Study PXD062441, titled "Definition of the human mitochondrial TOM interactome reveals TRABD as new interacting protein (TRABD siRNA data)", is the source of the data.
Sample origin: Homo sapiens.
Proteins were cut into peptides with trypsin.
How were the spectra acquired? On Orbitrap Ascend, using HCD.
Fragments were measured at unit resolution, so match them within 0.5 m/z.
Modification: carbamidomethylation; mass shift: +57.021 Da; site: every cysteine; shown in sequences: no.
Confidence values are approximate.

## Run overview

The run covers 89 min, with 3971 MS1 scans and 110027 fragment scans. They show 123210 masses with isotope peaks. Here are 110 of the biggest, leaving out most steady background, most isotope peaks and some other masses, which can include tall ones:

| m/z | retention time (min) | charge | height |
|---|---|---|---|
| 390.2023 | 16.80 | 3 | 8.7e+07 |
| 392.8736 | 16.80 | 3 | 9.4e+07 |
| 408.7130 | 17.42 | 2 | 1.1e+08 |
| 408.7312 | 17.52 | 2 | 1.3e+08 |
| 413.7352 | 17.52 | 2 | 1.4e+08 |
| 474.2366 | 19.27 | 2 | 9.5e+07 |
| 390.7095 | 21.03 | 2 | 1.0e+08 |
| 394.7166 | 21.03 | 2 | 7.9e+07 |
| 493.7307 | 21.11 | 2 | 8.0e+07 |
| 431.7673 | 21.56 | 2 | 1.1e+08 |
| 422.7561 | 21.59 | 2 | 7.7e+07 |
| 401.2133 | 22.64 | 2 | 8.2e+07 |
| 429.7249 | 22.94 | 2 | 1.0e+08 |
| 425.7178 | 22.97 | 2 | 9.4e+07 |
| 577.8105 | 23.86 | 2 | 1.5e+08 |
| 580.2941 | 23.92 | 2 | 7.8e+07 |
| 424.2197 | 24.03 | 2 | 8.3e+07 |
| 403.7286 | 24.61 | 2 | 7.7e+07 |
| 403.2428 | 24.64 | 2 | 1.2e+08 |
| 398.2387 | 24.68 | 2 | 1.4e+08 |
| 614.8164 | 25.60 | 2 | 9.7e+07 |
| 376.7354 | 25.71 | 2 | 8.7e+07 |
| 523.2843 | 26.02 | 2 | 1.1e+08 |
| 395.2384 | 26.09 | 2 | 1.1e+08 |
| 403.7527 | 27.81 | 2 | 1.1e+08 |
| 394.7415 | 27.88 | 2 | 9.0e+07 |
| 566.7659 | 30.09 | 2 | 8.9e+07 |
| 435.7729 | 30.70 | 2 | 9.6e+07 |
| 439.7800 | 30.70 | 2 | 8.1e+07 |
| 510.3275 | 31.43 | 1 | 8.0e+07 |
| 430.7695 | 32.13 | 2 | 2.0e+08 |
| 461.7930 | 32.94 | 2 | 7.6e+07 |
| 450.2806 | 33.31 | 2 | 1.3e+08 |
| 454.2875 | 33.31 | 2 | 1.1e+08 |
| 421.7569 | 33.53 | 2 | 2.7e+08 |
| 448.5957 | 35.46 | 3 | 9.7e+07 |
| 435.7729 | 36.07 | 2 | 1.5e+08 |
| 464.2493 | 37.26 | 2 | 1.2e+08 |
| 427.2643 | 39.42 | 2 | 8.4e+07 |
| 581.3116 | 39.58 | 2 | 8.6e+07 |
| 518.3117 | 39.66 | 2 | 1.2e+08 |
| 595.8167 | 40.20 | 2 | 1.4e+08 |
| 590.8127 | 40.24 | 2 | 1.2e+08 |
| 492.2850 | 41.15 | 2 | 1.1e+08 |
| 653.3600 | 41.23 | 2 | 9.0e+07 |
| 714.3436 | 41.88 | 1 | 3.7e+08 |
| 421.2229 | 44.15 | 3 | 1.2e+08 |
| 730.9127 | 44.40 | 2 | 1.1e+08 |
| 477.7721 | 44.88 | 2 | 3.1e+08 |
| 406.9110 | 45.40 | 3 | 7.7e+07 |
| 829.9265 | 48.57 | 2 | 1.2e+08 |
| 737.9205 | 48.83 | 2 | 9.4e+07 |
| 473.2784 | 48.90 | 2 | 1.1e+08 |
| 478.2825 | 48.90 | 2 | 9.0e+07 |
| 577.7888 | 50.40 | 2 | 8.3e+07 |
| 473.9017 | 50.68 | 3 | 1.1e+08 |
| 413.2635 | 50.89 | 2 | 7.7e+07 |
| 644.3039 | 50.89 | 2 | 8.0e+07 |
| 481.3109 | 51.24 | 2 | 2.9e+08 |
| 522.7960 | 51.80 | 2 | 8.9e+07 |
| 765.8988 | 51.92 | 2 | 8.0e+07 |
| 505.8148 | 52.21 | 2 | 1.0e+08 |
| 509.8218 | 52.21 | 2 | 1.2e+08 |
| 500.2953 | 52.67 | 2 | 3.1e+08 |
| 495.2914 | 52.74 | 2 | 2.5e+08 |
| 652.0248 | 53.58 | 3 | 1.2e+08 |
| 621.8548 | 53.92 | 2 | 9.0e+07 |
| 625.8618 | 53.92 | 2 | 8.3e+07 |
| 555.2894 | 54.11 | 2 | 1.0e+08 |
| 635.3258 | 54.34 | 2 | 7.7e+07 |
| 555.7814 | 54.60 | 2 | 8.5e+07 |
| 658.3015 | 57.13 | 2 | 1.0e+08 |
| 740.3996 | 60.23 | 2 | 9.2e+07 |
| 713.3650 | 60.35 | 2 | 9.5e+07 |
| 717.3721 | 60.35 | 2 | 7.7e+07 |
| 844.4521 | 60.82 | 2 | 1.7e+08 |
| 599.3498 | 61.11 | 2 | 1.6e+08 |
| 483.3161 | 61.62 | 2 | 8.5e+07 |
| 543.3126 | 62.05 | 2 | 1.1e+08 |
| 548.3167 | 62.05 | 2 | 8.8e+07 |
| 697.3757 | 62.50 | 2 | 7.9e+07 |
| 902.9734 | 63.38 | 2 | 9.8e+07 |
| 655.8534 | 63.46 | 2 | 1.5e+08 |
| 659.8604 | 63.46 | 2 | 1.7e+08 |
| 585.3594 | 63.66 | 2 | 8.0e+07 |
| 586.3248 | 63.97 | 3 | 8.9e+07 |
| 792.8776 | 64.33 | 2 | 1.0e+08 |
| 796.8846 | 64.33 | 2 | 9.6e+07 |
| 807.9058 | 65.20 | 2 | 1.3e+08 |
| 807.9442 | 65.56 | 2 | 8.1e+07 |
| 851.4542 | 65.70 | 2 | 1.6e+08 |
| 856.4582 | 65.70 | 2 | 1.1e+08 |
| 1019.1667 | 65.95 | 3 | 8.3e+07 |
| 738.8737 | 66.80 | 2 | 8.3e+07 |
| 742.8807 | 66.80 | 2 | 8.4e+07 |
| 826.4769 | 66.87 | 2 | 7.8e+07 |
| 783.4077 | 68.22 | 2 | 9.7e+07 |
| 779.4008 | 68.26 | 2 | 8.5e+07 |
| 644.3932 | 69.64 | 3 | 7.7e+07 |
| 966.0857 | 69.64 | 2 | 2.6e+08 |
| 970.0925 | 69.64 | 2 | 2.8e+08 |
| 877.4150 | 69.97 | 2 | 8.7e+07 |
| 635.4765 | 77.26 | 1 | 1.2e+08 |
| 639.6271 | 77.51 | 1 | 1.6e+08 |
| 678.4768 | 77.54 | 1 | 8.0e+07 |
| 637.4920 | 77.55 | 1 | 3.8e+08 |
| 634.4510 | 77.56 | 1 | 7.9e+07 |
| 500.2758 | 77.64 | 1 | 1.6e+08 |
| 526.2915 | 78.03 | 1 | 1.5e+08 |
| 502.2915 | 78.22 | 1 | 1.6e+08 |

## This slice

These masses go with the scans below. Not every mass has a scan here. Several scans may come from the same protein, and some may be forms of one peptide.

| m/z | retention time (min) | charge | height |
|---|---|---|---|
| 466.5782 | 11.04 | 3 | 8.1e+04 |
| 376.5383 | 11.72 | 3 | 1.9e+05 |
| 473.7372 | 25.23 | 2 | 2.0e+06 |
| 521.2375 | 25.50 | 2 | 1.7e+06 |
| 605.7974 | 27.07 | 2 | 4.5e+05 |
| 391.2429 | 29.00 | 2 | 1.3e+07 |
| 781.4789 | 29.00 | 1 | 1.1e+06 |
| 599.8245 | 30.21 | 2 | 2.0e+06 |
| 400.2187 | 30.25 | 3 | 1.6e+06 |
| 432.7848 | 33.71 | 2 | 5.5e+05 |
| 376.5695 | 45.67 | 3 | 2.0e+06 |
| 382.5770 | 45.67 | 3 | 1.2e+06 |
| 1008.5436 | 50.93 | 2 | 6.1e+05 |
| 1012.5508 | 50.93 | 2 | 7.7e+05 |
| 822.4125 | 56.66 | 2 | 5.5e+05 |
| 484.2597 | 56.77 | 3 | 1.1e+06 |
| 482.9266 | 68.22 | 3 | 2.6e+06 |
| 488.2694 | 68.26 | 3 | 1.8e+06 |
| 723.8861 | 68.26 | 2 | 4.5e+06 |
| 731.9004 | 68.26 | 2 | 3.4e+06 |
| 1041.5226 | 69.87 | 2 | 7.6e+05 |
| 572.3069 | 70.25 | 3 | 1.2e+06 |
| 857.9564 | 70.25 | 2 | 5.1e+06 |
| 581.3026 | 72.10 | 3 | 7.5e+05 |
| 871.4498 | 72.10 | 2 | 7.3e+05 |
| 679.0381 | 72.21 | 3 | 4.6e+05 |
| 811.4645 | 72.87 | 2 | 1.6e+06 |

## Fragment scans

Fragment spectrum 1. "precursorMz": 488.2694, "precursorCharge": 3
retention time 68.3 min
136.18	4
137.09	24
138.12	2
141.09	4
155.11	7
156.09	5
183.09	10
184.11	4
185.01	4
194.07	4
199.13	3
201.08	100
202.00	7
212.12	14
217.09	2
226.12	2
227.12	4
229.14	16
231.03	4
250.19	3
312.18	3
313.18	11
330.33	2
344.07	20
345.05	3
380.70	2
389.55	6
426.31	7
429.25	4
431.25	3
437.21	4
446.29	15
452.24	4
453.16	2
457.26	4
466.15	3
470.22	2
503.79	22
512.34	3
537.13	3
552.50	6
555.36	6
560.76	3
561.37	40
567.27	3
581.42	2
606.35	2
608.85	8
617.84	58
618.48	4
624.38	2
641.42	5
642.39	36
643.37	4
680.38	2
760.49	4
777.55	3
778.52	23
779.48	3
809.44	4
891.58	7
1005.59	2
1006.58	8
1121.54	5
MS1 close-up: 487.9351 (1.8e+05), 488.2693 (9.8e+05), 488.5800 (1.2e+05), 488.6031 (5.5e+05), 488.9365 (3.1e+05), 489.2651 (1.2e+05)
Fragment assignments: 155.11: y1+; 212.12: y2+; 313.18: y3+; 426.31: y4+; 555.36: y5+; 642.39: y6+; 778.52: y7+; 891.58: y8+; 1006.58: y9+; 503.79: y9++; 1121.54: y10+; 561.37: y10++; 617.84: y11++; 229.14: b2+; 457.26: b4+; 137.09: y1-H2O+; 624.38: y6-H2O+; 760.49: y7-H2O+; 201.08: a2+; 429.25: a4+; 643.37: y6+ isotope; 779.48: y7+ isotope
Sequence: DLLDDLK[+8.0142]SELTGK[+8.0142]
Reliability: 0.99
From: Annexin A5 (ANXA5, P08758)

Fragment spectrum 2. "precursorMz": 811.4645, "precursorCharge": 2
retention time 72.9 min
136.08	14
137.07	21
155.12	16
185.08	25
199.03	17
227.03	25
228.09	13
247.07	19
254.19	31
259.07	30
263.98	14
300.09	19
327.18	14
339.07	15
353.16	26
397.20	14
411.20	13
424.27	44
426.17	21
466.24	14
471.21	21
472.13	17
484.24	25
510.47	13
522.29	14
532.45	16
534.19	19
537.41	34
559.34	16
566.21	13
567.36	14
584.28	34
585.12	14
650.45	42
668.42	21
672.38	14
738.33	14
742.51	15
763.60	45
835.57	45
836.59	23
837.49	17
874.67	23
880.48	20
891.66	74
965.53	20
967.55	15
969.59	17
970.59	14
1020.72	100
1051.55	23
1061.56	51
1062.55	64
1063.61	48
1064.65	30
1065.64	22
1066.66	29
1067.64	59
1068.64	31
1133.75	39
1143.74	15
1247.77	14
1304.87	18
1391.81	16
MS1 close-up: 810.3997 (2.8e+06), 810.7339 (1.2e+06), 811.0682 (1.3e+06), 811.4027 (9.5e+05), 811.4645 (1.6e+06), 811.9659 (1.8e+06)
Fragment assignments: 155.12: y1+; 254.19: y2+; 353.16: y3+; 424.27: y4+; 537.41: y5+; 650.45: y6+; 763.60: y7+; 891.66: y8+; 1020.72: y9+; 1133.75: y10+; 567.36: y10++; 1247.77: y11+; 1304.87: y12+; 1391.81: y13+; 137.07: y1-H2O+; 300.09: b3-H2O+; 471.21: b5-H2O+; 584.28: b6-H2O+; 1067.64: b10-H2O+; 585.12: b6-H2O+ isotope; 1068.64: b10-H2O+ isotope
Sequence: ETSGNLEQLLLAVVK[+8.0142]
Reliability: 0.99
From: Annexin A5 (ANXA5, P08758)

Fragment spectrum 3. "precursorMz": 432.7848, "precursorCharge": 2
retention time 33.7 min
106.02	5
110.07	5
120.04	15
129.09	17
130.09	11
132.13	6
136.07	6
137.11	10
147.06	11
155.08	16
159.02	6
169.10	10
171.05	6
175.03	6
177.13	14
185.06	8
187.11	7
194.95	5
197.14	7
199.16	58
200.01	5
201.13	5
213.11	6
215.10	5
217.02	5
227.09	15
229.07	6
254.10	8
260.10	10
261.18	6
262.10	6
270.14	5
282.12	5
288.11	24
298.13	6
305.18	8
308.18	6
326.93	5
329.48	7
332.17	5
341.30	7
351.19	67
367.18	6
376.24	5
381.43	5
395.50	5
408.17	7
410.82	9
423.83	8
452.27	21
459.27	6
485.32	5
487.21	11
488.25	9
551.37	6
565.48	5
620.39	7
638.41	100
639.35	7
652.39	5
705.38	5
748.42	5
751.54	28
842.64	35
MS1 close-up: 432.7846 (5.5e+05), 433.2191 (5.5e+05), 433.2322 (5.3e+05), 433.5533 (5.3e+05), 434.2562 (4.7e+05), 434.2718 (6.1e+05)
Fragment assignments: 155.08: y1+; 254.10: y2+; 351.19: y3+; 452.27: y4+; 551.37: y5+; 638.41: y6+; 751.54: y7+; 376.24: y7++; 227.09: b2+; 137.11: y1-H2O+; 620.39: y6-H2O+; 199.16: a2+; 423.83: precursor-H2O++; 639.35: y6+ isotope
Sequence: IISVTPVK[+8.0142]
Reliability: 0.99
From: Sister chromatid cohesion protein PDS5 homolog A (PDS5A, Q29RF7)

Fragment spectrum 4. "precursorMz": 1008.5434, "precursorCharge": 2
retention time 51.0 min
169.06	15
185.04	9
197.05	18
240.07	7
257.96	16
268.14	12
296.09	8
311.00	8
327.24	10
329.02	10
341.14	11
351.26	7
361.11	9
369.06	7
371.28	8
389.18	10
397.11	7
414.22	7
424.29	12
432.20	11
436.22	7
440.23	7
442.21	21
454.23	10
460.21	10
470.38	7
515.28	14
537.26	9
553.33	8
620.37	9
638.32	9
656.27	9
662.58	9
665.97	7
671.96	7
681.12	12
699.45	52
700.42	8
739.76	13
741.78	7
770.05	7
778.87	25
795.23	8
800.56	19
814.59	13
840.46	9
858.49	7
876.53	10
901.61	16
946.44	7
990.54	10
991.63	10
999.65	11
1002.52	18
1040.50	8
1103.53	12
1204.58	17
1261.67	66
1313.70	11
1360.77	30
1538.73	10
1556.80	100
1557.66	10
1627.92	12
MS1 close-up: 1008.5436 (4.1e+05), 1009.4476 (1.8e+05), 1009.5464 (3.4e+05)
Fragment assignments: 515.28: y5+; 699.45: y7+; 800.56: y8+; 901.61: y9+; 1002.52: y10+; 1103.53: y11+; 1204.58: y12+; 1261.67: y13+; 1360.77: y14+; 681.12: y14++; 1556.80: y16+; 778.87: y16++; 1627.92: y17+; 814.59: y17++; 389.18: b4+; 460.21: b5+; 656.27: b7+; 671.96: y14-H2O++; 770.05: y16-H2O++; 371.28: b4-H2O+; 442.21: b5-H2O+; 638.32: b7-H2O+; 432.20: a5+; 999.65: precursor-H2O++; 700.42: y7+ isotope; 1557.66: y16+ isotope
Sequence: TSSLAPVVGTTTTTPSPSAIK
Reliability: 0.99
From: Proline-rich protein PRCC (PRCC, Q92733)

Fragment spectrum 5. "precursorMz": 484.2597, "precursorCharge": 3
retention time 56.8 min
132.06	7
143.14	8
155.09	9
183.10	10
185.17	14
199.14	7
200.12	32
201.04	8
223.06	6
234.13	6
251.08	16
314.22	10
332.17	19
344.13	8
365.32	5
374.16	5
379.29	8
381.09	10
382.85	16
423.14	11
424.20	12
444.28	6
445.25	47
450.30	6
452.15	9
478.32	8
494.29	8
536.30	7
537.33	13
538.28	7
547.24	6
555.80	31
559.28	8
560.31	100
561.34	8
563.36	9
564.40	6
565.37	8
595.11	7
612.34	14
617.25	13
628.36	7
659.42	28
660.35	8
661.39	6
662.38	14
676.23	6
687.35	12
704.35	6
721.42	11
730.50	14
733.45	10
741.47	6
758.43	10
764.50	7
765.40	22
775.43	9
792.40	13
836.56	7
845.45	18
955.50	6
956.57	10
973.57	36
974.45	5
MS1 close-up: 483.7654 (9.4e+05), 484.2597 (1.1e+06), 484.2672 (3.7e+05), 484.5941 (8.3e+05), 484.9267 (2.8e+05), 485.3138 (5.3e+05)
Fragment assignments: 185.17: y1+; 332.17: y2+; 445.25: y3+; 560.31: y4+; 659.42: y5+; 730.50: y6+; 845.45: y7+; 423.14: y7++; 973.57: y8+; 555.80: y9++; 612.34: y10++; 478.32: b4+; 721.42: b6+; 792.40: b7+; 314.22: y2-H2O+; 955.50: y8-H2O+; 704.35: b6-NH3+; 775.43: b7-NH3+; 200.12: a2+; 450.30: a4+; 561.34: y4+ isotope; 660.35: y5+ isotope; 974.45: y8+ isotope
Sequence: NLLHQDAVDLFR[+10.0083]
Reliability: 0.99
From: Synaptojanin-2-binding protein (SYNJ2BP, P57105)

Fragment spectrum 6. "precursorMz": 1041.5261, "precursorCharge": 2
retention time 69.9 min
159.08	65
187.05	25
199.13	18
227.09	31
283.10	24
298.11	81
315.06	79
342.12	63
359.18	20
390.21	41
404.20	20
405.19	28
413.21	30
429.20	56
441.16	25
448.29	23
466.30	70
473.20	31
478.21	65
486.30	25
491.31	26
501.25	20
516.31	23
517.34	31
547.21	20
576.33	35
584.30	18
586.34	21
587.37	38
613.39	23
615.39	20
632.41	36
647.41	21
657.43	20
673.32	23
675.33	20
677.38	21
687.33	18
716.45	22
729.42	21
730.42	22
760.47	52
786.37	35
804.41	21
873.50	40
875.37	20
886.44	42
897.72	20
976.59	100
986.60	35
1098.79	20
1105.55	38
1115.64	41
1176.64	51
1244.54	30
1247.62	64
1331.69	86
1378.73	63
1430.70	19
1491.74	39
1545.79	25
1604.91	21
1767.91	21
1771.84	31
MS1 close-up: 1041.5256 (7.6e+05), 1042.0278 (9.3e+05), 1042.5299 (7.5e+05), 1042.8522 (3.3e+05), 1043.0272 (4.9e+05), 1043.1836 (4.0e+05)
Fragment assignments: 486.30: y4+; 587.37: y5+; 716.45: y6+; 976.59: y8+; 1105.55: y9+; 1176.64: y10+; 1247.62: y11+; 1378.73: y12+; 1491.74: y13+; 1604.91: y14+; 1767.91: y15+; 315.06: b2+; 478.21: b3+; 615.39: y11-H2O++; 298.11: b2-NH3+; 687.33: b5-NH3+
Sequence: WQYLLMAAEPYETIAFK[+8.0142]
Reliability: 0.99
From: Splicing factor 3A subunit 2 (SF3A2, Q15428)

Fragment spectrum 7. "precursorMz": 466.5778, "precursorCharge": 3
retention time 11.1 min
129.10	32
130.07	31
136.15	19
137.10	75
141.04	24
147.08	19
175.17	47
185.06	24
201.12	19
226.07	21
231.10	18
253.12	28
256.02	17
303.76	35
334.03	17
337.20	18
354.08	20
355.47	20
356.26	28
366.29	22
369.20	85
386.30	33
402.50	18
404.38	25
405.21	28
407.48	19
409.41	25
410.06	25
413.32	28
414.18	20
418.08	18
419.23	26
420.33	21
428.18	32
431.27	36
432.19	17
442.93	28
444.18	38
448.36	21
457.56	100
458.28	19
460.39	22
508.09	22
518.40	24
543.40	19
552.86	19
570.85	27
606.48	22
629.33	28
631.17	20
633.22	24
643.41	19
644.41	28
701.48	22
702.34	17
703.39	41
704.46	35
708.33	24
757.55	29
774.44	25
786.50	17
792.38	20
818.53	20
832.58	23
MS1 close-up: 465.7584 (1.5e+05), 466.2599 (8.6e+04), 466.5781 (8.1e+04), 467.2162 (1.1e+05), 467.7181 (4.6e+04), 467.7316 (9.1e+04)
Fragment assignments: 185.06: y1+; 369.20: y3+; 606.48: y5+; 303.76: y5++; 818.53: y7+; 410.06: y7++; 792.38: b8+; 419.23: b4-NH3+
Sequence: K[+8.0142]PSDGSPDTK[+8.0142]PSR[+10.0083]
Reliability: 0.99
From: Proline-rich protein PRCC (PRCC, Q92733)

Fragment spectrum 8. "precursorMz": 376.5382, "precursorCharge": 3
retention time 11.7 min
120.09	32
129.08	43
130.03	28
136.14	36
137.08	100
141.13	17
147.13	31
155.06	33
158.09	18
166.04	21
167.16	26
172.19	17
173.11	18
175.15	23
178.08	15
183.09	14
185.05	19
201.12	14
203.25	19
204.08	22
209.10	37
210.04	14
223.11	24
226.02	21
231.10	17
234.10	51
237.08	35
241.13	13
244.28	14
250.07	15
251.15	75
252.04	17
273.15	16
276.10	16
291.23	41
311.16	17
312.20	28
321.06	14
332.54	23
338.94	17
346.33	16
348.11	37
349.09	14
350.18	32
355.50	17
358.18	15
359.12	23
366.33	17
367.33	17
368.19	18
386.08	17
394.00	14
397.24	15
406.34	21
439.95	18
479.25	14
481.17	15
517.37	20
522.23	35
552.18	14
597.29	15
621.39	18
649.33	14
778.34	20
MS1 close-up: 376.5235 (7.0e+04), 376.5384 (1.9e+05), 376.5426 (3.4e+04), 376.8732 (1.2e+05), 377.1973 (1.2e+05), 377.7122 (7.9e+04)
Fragment assignments: 155.06: y1+; 291.23: y2+; 406.34: y3+; 649.33: y5+; 778.34: y6+; 251.15: b2+; 350.18: b3+; 479.25: b4+; 137.08: y1-H2O+; 223.11: a2+
Sequence: LHVENEDK[+8.0142]K[+8.0142]
Reliability: 0.99
From: Coatomer subunit delta (ARCN1, P48444)

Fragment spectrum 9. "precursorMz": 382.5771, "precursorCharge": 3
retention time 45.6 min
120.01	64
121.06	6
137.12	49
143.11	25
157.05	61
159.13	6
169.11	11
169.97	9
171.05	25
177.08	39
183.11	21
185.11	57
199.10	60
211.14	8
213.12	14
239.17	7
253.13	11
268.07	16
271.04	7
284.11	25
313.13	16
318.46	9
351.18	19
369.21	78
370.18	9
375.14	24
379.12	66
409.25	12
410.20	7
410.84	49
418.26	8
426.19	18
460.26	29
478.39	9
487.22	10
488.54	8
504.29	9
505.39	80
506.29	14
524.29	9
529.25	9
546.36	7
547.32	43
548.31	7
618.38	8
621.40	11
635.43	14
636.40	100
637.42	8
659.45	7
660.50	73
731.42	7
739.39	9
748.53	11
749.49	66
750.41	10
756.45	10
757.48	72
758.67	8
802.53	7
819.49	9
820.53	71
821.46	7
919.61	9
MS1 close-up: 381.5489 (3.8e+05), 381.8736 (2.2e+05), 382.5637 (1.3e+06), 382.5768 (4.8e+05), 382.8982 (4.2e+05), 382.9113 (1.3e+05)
Fragment assignments: 185.11: y1+; 369.21: y3+; 505.39: y4+; 636.40: y5+; 213.12: y5+++; 749.49: y6+; 375.14: y6++; 820.53: y7+; 410.84: y7++; 919.61: y8+; 460.26: y8++; 618.38: y5-H2O+; 731.42: y6-H2O+; 802.53: y7-H2O+; 199.10: a2+ or b4++; 370.18: y3+ isotope; 506.29: y4+ isotope; 637.42: y5+ isotope; 750.41: y6+ isotope; 821.46: y7+ isotope
Sequence: LIVALMK[+8.0142]PSR[+10.0083]
Reliability: 0.99
From: Annexin A5 (ANXA5, P08758)

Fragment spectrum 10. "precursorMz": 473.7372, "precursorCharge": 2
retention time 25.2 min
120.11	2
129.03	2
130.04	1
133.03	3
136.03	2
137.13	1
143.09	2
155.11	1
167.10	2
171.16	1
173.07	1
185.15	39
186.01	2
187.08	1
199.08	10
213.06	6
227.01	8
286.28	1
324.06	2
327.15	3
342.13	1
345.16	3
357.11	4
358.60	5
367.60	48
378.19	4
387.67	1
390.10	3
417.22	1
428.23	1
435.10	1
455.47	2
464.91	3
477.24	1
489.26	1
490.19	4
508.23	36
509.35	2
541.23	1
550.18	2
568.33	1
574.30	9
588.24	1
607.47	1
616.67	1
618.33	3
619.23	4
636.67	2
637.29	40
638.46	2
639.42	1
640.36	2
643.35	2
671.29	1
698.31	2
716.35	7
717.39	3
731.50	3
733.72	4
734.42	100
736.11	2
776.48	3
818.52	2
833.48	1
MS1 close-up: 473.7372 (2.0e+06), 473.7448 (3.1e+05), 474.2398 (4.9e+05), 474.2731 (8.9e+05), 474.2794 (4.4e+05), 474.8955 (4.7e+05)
Fragment assignments: 345.16: y2+; 508.23: y3+; 637.29: y4+; 734.42: y5+; 367.60: y5++; 213.06: b2+; 167.10: y1-H2O+; 327.15: y2-H2O+; 490.19: y3-H2O+; 619.23: y4-H2O+; 716.35: y5-H2O+; 574.30: a5+; 185.15: y1+ or a2+; 464.91: precursor-H2O++; 136.03: Y immonium; 509.35: y3+ isotope; 638.46: y4+ isotope
Sequence: VIPEYCR[+10.0083]
Reliability: 0.98
From: Coatomer subunit delta (ARCN1, P48444)

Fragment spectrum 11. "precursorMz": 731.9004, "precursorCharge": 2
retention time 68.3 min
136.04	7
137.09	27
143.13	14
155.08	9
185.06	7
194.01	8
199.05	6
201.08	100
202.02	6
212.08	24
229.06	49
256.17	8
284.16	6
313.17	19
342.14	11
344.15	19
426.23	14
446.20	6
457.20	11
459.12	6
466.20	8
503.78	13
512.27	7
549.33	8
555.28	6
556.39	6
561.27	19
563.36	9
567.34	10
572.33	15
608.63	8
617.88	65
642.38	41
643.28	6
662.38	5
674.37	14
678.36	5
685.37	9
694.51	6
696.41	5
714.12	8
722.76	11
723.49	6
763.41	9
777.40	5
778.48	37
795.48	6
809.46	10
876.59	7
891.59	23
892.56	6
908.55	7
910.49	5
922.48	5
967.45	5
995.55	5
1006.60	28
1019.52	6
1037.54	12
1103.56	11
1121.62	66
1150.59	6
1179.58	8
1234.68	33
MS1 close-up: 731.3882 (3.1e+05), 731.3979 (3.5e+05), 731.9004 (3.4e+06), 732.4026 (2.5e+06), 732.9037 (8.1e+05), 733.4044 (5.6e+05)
Same neutral mass as scan 1, in a different charge state and at about the same time. Shared peaks include that scan's y6+, y7+, y8+, y9+, y9++, y10+, y10++ and y11++.
Fragment assignments: 155.08: y1+; 212.08: y2+; 313.17: y3+; 426.23: y4+; 555.28: y5+; 642.38: y6+; 778.48: y7+; 891.59: y8+; 1006.60: y9+; 503.78: y9++; 1121.62: y10+; 561.27: y10++; 1234.68: y11+; 617.88: y11++; 674.37: y12++; 229.06: b2+; 342.14: b3+; 457.20: b4+; 572.33: b5+; 685.37: b6+; 908.55: b8+; 1037.54: b9+; 1150.59: b10+; 137.09: y1-H2O+; 1103.56: y10-H2O+; 1019.52: b9-H2O+; 201.08: a2+; 722.76: precursor-H2O++; 643.28: y6+ isotope; 892.56: y8+ isotope
Sequence: DLLDDLK[+8.0142]SELTGK[+8.0142]
Reliability: 0.99
From: Annexin A5 (ANXA5, P08758)

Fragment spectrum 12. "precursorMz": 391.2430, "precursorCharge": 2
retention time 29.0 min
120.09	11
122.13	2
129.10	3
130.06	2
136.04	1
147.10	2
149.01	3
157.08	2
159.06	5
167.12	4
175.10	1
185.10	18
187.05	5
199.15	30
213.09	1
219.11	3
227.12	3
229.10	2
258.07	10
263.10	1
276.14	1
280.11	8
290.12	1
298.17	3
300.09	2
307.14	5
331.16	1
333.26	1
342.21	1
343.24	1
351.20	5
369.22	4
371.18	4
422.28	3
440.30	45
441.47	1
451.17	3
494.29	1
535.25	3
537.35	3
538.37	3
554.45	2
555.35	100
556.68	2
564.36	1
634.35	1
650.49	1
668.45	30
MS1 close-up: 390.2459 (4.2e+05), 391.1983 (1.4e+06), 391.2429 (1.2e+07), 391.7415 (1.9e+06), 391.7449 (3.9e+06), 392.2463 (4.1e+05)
Fragment assignments: 185.10: y1+; 298.17: y2+; 369.22: y3+; 440.30: y4+; 555.35: y5+; 668.45: y6+; 227.12: b2+; 167.12: y1-H2O+; 280.11: y2-H2O+; 351.20: y3-H2O+; 422.28: y4-H2O+; 537.35: y5-H2O+; 199.15: a2+; 441.47: y4+ isotope
Sequence: IIDAALR[+10.0083]
Reliability: 0.99
From: Cytochrome c oxidase subunit 5A, mitochondrial (COX5A, P20674)

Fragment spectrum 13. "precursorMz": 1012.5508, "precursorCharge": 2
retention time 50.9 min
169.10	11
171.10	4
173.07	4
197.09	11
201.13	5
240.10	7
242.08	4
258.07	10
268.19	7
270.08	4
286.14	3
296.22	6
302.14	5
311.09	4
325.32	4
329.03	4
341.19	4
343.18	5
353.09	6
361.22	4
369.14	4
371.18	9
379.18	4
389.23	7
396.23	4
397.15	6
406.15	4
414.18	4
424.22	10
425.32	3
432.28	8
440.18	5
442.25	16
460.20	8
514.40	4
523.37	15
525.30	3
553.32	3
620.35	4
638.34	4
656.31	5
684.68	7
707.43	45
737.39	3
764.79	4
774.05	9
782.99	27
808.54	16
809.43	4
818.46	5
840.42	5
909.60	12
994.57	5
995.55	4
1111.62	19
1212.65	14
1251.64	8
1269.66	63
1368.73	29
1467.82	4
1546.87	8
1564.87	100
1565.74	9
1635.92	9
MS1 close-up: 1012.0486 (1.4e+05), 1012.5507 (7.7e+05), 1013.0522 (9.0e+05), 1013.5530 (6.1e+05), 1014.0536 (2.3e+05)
Against scan 4, the neutral mass is about 8.01 Da heavier. Shared peaks include that scan's b4+, b5+ and b7+. Shifted by that mass: that scan's y5+ to 523.37, y7+ to 707.43, y8+ to 808.54, y9+ to 909.60, y11+ to 1111.62.
Fragment assignments: 268.19: y2+; 523.37: y5+; 707.43: y7+; 808.54: y8+; 909.60: y9+; 1111.62: y11+; 1212.65: y12+; 1269.66: y13+; 1368.73: y14+; 1467.82: y15+; 1564.87: y16+; 782.99: y16++; 1635.92: y17+; 818.46: y17++; 389.23: b4+; 460.20: b5+; 656.31: b7+; 1251.64: y13-H2O+; 1546.87: y16-H2O+; 774.05: y16-H2O++; 171.10: b2-H2O+; 258.07: b3-H2O+; 371.18: b4-H2O+; 442.25: b5-H2O+; 638.34: b7-H2O+; 737.39: b8-H2O+; 361.22: a4+; 432.28: a5+; 809.43: y8+ isotope; 1565.74: y16+ isotope
Sequence: TSSLAPVVGTTTTTPSPSAIK[+8.0142]
Reliability: 0.99
From: Proline-rich protein PRCC (PRCC, Q92733)

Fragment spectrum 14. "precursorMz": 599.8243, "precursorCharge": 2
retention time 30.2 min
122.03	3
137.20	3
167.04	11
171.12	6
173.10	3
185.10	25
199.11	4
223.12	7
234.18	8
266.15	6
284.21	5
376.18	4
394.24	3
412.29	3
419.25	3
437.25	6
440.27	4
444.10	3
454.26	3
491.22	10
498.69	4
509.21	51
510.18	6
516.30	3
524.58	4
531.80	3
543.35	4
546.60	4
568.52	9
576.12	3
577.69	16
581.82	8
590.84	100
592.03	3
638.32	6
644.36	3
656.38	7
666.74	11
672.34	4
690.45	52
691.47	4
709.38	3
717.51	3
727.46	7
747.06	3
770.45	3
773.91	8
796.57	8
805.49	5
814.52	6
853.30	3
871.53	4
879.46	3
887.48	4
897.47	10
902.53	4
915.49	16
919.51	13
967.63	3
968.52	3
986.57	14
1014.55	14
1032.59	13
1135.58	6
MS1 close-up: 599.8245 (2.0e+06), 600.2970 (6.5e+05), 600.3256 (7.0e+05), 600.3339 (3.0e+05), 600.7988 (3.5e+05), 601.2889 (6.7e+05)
Fragment assignments: 185.10: y1+; 284.21: y2+; 543.35: y5+; 690.45: y6+; 805.49: y7+; 919.51: y8+; 1032.59: y9+; 394.24: b3+; 509.21: b4+; 656.38: b5+; 727.46: b6+; 814.52: b7+; 915.49: b8+; 1014.55: b9+; 167.04: y1-H2O+; 266.15: y2-H2O+; 454.26: y4-H2O+; 672.34: y6-H2O+; 902.53: y8-NH3+; 376.18: b3-H2O+; 491.22: b4-H2O+; 638.32: b5-H2O+; 709.38: b6-H2O+; 796.57: b7-H2O+; 897.47: b8-H2O+; 887.48: a8+; 986.57: a9+; 590.84: precursor-H2O++; 510.18: b4+ isotope; 691.47: y6+ isotope
Sequence: R[+10.0083]LNDFASTVR[+10.0083]
Reliability: 0.99
From: Cytochrome c oxidase subunit 5A, mitochondrial (COX5A, P20674)

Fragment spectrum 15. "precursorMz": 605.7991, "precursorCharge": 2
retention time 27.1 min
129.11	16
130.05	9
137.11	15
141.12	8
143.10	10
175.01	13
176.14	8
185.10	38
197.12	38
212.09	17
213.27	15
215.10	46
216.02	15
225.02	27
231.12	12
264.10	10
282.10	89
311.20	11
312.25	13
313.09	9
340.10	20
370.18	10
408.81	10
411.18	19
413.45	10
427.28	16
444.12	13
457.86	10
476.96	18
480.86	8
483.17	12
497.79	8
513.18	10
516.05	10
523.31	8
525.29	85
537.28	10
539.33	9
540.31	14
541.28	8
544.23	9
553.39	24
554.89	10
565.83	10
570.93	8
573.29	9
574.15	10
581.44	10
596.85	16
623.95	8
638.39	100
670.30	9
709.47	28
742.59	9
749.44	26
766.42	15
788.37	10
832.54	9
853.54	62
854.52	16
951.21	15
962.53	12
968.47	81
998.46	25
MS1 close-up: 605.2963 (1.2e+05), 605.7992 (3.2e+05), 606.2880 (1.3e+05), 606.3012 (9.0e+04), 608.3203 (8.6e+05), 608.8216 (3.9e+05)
Fragment assignments: 185.10: y1+; 282.10: y2+; 411.18: y3+; 525.29: y4+; 638.39: y5+; 766.42: y6+; 853.54: y7+; 968.47: y8+; 573.29: b5+; 749.44: y6-NH3+; 340.10: b3-H2O+; 215.10: a2+; 998.46: a9+; 427.28: b4-H2O+ or y7++; 596.85: precursor-H2O++; 854.52: y7+ isotope
Sequence: ELDSQLNEPR[+10.0083]
Reliability: 0.99
From: Nuclear pore complex protein Nup98-Nup96 (NUP98, P52948)

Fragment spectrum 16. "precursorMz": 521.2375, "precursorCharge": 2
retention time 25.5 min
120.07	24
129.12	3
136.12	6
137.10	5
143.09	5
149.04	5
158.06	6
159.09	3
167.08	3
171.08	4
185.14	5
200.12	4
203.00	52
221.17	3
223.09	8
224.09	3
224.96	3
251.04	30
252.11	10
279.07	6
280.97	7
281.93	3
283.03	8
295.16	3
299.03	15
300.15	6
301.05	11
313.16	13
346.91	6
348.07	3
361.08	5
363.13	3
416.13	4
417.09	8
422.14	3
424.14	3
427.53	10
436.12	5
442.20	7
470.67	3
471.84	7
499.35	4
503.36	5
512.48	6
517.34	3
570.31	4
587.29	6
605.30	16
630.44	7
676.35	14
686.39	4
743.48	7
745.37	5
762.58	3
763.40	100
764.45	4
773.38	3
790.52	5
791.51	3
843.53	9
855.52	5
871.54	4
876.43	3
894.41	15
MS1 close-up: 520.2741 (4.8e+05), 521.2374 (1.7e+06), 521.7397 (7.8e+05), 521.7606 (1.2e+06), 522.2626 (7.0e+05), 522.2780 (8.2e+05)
Fragment assignments: 185.14: y1+; 313.16: y2+; 442.20: y3+; 605.30: y4+; 676.35: y5+; 763.40: y6+; 894.41: y7+; 279.07: b2+; 167.08: y1-H2O+; 295.16: y2-H2O+; 587.29: y4-H2O+; 745.37: y6-H2O+; 876.43: y7-H2O+; 251.04: a2+; 136.12: Y immonium; 764.45: y6+ isotope
Sequence: FMSAYEQR[+10.0083]
Reliability: 0.99
From: Splicing factor 3A subunit 2 (SF3A2, Q15428)

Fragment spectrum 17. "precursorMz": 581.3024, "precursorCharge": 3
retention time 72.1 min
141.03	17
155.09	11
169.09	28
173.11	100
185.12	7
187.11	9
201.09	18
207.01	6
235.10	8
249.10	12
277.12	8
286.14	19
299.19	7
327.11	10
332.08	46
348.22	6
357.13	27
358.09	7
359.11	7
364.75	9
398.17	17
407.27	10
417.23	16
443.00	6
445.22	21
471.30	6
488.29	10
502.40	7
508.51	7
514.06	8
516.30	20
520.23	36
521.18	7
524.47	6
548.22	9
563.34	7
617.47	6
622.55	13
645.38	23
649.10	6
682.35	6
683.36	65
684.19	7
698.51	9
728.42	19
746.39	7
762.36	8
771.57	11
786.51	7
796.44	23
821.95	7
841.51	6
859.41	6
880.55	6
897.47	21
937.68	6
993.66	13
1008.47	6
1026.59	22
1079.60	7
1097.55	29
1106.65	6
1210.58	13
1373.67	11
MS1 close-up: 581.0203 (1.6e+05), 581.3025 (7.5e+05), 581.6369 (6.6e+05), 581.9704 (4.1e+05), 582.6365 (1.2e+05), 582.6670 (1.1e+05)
Fragment assignments: 155.09: y1+; 286.14: y2+; 357.13: y3+; 520.23: y4+; 683.36: y5+; 796.44: y6+; 897.47: y7+; 1026.59: y8+; 1097.55: y9+; 1210.58: y10+; 1373.67: y11+; 771.57: y13++; 201.09: b2+; 185.12: b4++; 645.38: b6+; 1008.47: y8-H2O+; 1079.60: y9-H2O+; 762.36: y13-H2O++; 173.11: a2+; 358.09: y3+ isotope; 521.18: y4+ isotope; 684.19: y5+ isotope
Sequence: SIPAYLAETLYYAMK[+8.0142]
Reliability: 0.99
From: Annexin A5 (ANXA5, P08758)

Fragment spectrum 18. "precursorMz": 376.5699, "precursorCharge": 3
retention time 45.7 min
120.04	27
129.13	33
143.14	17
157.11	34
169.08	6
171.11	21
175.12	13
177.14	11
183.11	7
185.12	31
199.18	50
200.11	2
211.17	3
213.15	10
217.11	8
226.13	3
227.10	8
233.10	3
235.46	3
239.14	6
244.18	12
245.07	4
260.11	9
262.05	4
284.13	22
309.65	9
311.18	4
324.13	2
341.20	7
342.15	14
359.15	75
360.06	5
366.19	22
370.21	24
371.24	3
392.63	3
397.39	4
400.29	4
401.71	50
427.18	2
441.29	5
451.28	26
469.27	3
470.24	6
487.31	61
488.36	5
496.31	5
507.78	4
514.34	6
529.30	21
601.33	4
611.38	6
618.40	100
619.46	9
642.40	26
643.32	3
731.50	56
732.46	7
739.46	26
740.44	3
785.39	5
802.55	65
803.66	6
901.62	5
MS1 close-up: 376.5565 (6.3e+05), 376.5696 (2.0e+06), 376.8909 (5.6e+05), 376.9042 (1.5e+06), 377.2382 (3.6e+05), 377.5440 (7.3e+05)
Against scan 9, this peptide measures about 18.02 Da lighter. Moved by the same mass, divided by the ion's charge: scan 9's y4+ to 487.31, y5+ to 618.40, y6+ to 731.50, y6++ to 366.19, y7+ to 802.55.
Fragment assignments: 175.12: y1+; 359.15: y3+; 487.31: y4+; 618.40: y5+; 309.65: y5++; 731.50: y6+; 366.19: y6++; 802.55: y7+; 401.71: y7++; 901.62: y8+; 451.28: y8++; 507.78: y9++; 397.39: b4+; 157.11: y1-H2O+; 341.20: y3-H2O+; 342.15: y3-NH3+; 469.27: y4-H2O+; 601.33: y5-NH3+; 199.18: a2+; 244.18: y2-H2O+ or y4++; 360.06: y3+ isotope; 488.36: y4+ isotope; 619.46: y5+ isotope; 732.46: y6+ isotope; 803.66: y7+ isotope
Sequence: LIVALMKPSR
Reliability: 0.99
From: Annexin A5 (ANXA5, P08758)

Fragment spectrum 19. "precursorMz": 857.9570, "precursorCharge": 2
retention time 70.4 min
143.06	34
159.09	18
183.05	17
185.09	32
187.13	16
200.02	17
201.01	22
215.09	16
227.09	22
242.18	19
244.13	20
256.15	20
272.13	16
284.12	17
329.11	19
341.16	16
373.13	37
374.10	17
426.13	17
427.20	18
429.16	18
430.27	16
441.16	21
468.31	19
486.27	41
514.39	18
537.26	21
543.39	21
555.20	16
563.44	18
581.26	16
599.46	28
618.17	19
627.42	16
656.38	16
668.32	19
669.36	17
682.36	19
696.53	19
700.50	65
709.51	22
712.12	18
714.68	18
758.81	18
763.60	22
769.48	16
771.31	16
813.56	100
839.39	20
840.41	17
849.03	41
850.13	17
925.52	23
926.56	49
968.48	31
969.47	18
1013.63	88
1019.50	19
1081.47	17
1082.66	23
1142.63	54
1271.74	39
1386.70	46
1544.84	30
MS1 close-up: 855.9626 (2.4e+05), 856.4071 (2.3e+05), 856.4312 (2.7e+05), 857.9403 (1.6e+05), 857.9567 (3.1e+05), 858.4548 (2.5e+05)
Fragment assignments: 185.09: y1+; 272.13: y2+; 373.13: y3+; 486.27: y4+; 599.46: y5+; 700.50: y6+; 813.56: y7+; 926.56: y8+; 1013.63: y9+; 1142.63: y10+; 1271.74: y11+; 1386.70: y12+; 1544.84: y14+; 329.11: b4+; 468.31: y4-H2O+; 581.26: y5-H2O+; 682.36: y6-H2O+; 426.13: b5-H2O+; 427.20: b5-NH3+; 555.20: b6-H2O+; 771.31: b8-H2O+; 143.06: a2+; 200.02: a3+; 849.03: precursor-H2O++
Sequence: GLGTDEESILTLLTSR[+10.0083]
Reliability: 0.99
From: Annexin A5 (ANXA5, P08758)

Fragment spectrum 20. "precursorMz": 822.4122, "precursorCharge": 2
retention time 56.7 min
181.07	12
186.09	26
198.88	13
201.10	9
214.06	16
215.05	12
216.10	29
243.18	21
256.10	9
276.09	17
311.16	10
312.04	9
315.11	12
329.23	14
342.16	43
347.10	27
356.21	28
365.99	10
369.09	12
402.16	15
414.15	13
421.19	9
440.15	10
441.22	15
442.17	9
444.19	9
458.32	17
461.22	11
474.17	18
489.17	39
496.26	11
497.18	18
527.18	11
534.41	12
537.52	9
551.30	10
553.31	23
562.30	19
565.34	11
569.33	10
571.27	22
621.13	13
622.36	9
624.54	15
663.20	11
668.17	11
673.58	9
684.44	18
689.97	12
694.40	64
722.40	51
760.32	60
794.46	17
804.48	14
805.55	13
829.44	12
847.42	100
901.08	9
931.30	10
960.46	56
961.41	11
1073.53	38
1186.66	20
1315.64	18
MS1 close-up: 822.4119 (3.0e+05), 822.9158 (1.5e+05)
Fragment assignments: 315.11: y2+; 402.16: y3+; 562.30: y4+; 663.20: y5+; 760.32: y6+; 847.42: y7+; 960.46: y8+; 1073.53: y9+; 537.52: y9++; 1186.66: y10+; 1315.64: y11+; 216.10: b2+; 329.23: b3+; 458.32: b4+; 571.27: b5+; 684.44: b6+; 311.16: b3-H2O+; 440.15: b4-H2O+; 441.22: b4-NH3+; 553.31: b5-H2O+; 961.41: y8+ isotope
Sequence: SQLELLISPTCSCK[+8.0142]
Reliability: 0.99
From: Sister chromatid cohesion protein PDS5 homolog A (PDS5A, Q29RF7)

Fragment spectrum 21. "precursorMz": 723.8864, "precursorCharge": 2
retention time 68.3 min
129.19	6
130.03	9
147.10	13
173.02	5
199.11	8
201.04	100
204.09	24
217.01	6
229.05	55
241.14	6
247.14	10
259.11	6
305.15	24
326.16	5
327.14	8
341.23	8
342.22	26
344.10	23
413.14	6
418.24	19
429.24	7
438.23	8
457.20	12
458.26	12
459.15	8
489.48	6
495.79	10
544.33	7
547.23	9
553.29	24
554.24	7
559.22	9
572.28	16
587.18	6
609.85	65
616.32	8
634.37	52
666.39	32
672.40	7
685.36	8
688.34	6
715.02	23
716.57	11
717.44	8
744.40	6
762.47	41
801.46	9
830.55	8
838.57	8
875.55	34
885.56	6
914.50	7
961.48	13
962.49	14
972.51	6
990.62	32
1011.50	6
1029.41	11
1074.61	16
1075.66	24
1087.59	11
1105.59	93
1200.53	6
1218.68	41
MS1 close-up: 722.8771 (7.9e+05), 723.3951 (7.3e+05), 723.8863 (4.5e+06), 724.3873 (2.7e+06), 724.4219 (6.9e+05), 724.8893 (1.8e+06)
Against scan 11, the neutral mass is about 16.03 Da lighter. Shared peaks include that scan's b2+, b3+, b4+, b5+ and b6+. Moved by the same mass, divided by the ion's charge: that scan's y7+ to 762.47, y8+ to 875.55, y9+ to 990.62, y9++ to 495.79, y10+ to 1105.59.
Fragment assignments: 147.10: y1+; 204.09: y2+; 305.15: y3+; 418.24: y4+; 547.23: y5+; 634.37: y6+; 762.47: y7+; 875.55: y8+; 438.23: y8++; 990.62: y9+; 495.79: y9++; 1105.59: y10+; 553.29: y10++; 1218.68: y11+; 609.85: y11++; 666.39: y12++; 229.05: b2+; 342.22: b3+; 457.20: b4+; 572.28: b5+; 685.36: b6+; 1029.41: b9+; 129.19: y1-H2O+; 130.03: y1-NH3+; 616.32: y6-H2O+; 744.40: y7-H2O+; 972.51: y9-H2O+; 1087.59: y10-H2O+; 1011.50: b9-H2O+; 201.04: a2+; 429.24: a4+; 715.02: precursor-H2O++
Sequence: DLLDDLKSELTGK
Reliability: 0.99
From: Annexin A5 (ANXA5, P08758)

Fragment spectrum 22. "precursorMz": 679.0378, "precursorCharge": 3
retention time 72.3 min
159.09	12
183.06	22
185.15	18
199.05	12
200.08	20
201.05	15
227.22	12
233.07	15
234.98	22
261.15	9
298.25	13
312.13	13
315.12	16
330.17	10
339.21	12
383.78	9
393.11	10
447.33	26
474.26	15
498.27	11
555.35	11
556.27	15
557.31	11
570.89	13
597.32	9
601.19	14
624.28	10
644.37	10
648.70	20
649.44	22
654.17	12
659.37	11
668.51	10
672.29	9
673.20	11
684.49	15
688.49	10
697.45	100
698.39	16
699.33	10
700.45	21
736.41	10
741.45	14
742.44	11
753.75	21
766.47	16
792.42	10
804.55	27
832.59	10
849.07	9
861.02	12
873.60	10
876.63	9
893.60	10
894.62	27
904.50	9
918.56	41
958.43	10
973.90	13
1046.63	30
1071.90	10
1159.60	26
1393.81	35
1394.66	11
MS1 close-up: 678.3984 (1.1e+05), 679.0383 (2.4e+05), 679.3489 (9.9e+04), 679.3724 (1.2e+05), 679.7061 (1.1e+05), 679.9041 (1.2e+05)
Fragment assignments: 185.15: y1+; 474.26: y4+; 700.45: y6+; 1046.63: y9+; 1159.60: y10+; 1393.81: y12+; 697.45: y12++; 804.55: y14++; 861.02: y15++; 918.56: y16++; 200.08: b2+; 315.12: b3+; 668.51: b12++; 688.49: y12-H2O++; 183.06: b2-NH3+; 624.28: b6-H2O+; 659.37: b12-H2O++; 673.20: precursor-H2O+++; 1394.66: y12+ isotope
Sequence: AQDITLPHLCSVLLAFAR[+10.0083]
Reliability: 0.99
From: FAST kinase domain-containing protein 4 (TBRG4, Q969Z0)

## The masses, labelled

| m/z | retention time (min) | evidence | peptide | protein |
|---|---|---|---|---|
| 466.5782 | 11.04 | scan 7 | K[+8.0142]PSDGSPDTK[+8.0142]PSR[+10.0083] | PRCC |
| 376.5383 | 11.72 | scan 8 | LHVENEDK[+8.0142]K[+8.0142] | ARCN1 |
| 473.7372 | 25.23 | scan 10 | VIPEYCR[+10.0083] | ARCN1 |
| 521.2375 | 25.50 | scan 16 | FMSAYEQR[+10.0083] | SF3A2 |
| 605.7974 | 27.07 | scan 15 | ELDSQLNEPR[+10.0083] | NUP98 |
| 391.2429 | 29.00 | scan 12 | IIDAALR[+10.0083] | COX5A |
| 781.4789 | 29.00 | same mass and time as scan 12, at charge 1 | IIDAALR[+10.0083] | COX5A |
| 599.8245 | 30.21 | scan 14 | R[+10.0083]LNDFASTVR[+10.0083] | COX5A |
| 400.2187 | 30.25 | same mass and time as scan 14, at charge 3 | R[+10.0083]LNDFASTVR[+10.0083] | COX5A |
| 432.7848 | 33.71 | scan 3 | IISVTPVK[+8.0142] | PDS5A |
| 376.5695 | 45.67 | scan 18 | LIVALMKPSR | ANXA5 |
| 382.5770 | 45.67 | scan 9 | LIVALMK[+8.0142]PSR[+10.0083] | ANXA5 |
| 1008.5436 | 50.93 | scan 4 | TSSLAPVVGTTTTTPSPSAIK | PRCC |
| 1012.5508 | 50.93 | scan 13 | TSSLAPVVGTTTTTPSPSAIK[+8.0142] | PRCC |
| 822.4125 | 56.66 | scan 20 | SQLELLISPTCSCK[+8.0142] | PDS5A |
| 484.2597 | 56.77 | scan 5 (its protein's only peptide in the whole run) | NLLHQDAVDLFR[+10.0083] | SYNJ2BP (rests on one peptide) |
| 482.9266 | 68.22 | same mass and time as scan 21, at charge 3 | DLLDDLKSELTGK | ANXA5 |
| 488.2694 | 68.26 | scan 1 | DLLDDLK[+8.0142]SELTGK[+8.0142] | ANXA5 |
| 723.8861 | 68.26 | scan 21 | DLLDDLKSELTGK | ANXA5 |
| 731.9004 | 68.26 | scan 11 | DLLDDLK[+8.0142]SELTGK[+8.0142] | ANXA5 |
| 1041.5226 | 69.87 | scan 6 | WQYLLMAAEPYETIAFK[+8.0142] | SF3A2 |
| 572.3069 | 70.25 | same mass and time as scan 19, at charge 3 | GLGTDEESILTLLTSR[+10.0083] | ANXA5 |
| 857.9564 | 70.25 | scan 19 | GLGTDEESILTLLTSR[+10.0083] | ANXA5 |
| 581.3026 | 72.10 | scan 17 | SIPAYLAETLYYAMK[+8.0142] | ANXA5 |
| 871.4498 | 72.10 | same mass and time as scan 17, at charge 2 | SIPAYLAETLYYAMK[+8.0142] | ANXA5 |
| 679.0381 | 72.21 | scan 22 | AQDITLPHLCSVLLAFAR[+10.0083] | TBRG4 |
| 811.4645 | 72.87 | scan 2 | ETSGNLEQLLLAVVK[+8.0142] | ANXA5 |

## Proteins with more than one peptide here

- Scans 1, 2, 9, 11, 17, 18, 19 and 21: 5 peptides of Annexin A5 (ANXA5, P08758). These scans cover residues 30-45, 64-76, 80-89, 228-242 and 246-260 of its 320 residues.
- Scans 3 and 20: 2 peptides of Sister chromatid cohesion protein PDS5 homolog A (PDS5A, Q29RF7). These scans cover residues 571-584 and 1204-1211 of its 1337 residues.
- Scans 4, 7 and 13: 2 peptides of Proline-rich protein PRCC (PRCC, Q92733). These scans cover residues 207-219 and 226-246 of its 491 residues.
- Scans 6 and 16: 2 peptides of Splicing factor 3A subunit 2 (SF3A2, Q15428). These scans cover residues 151-158 and 166-182 of its 464 residues.
- Scans 8 and 10: 2 peptides of Coatomer subunit delta (ARCN1, P48444). These scans cover residues 89-95 and 315-323 of its 511 residues.
- Scans 12 and 14: 2 peptides of Cytochrome c oxidase subunit 5A, mitochondrial (COX5A, P20674). These scans cover residues 88-94 and 98-107 of its 150 residues.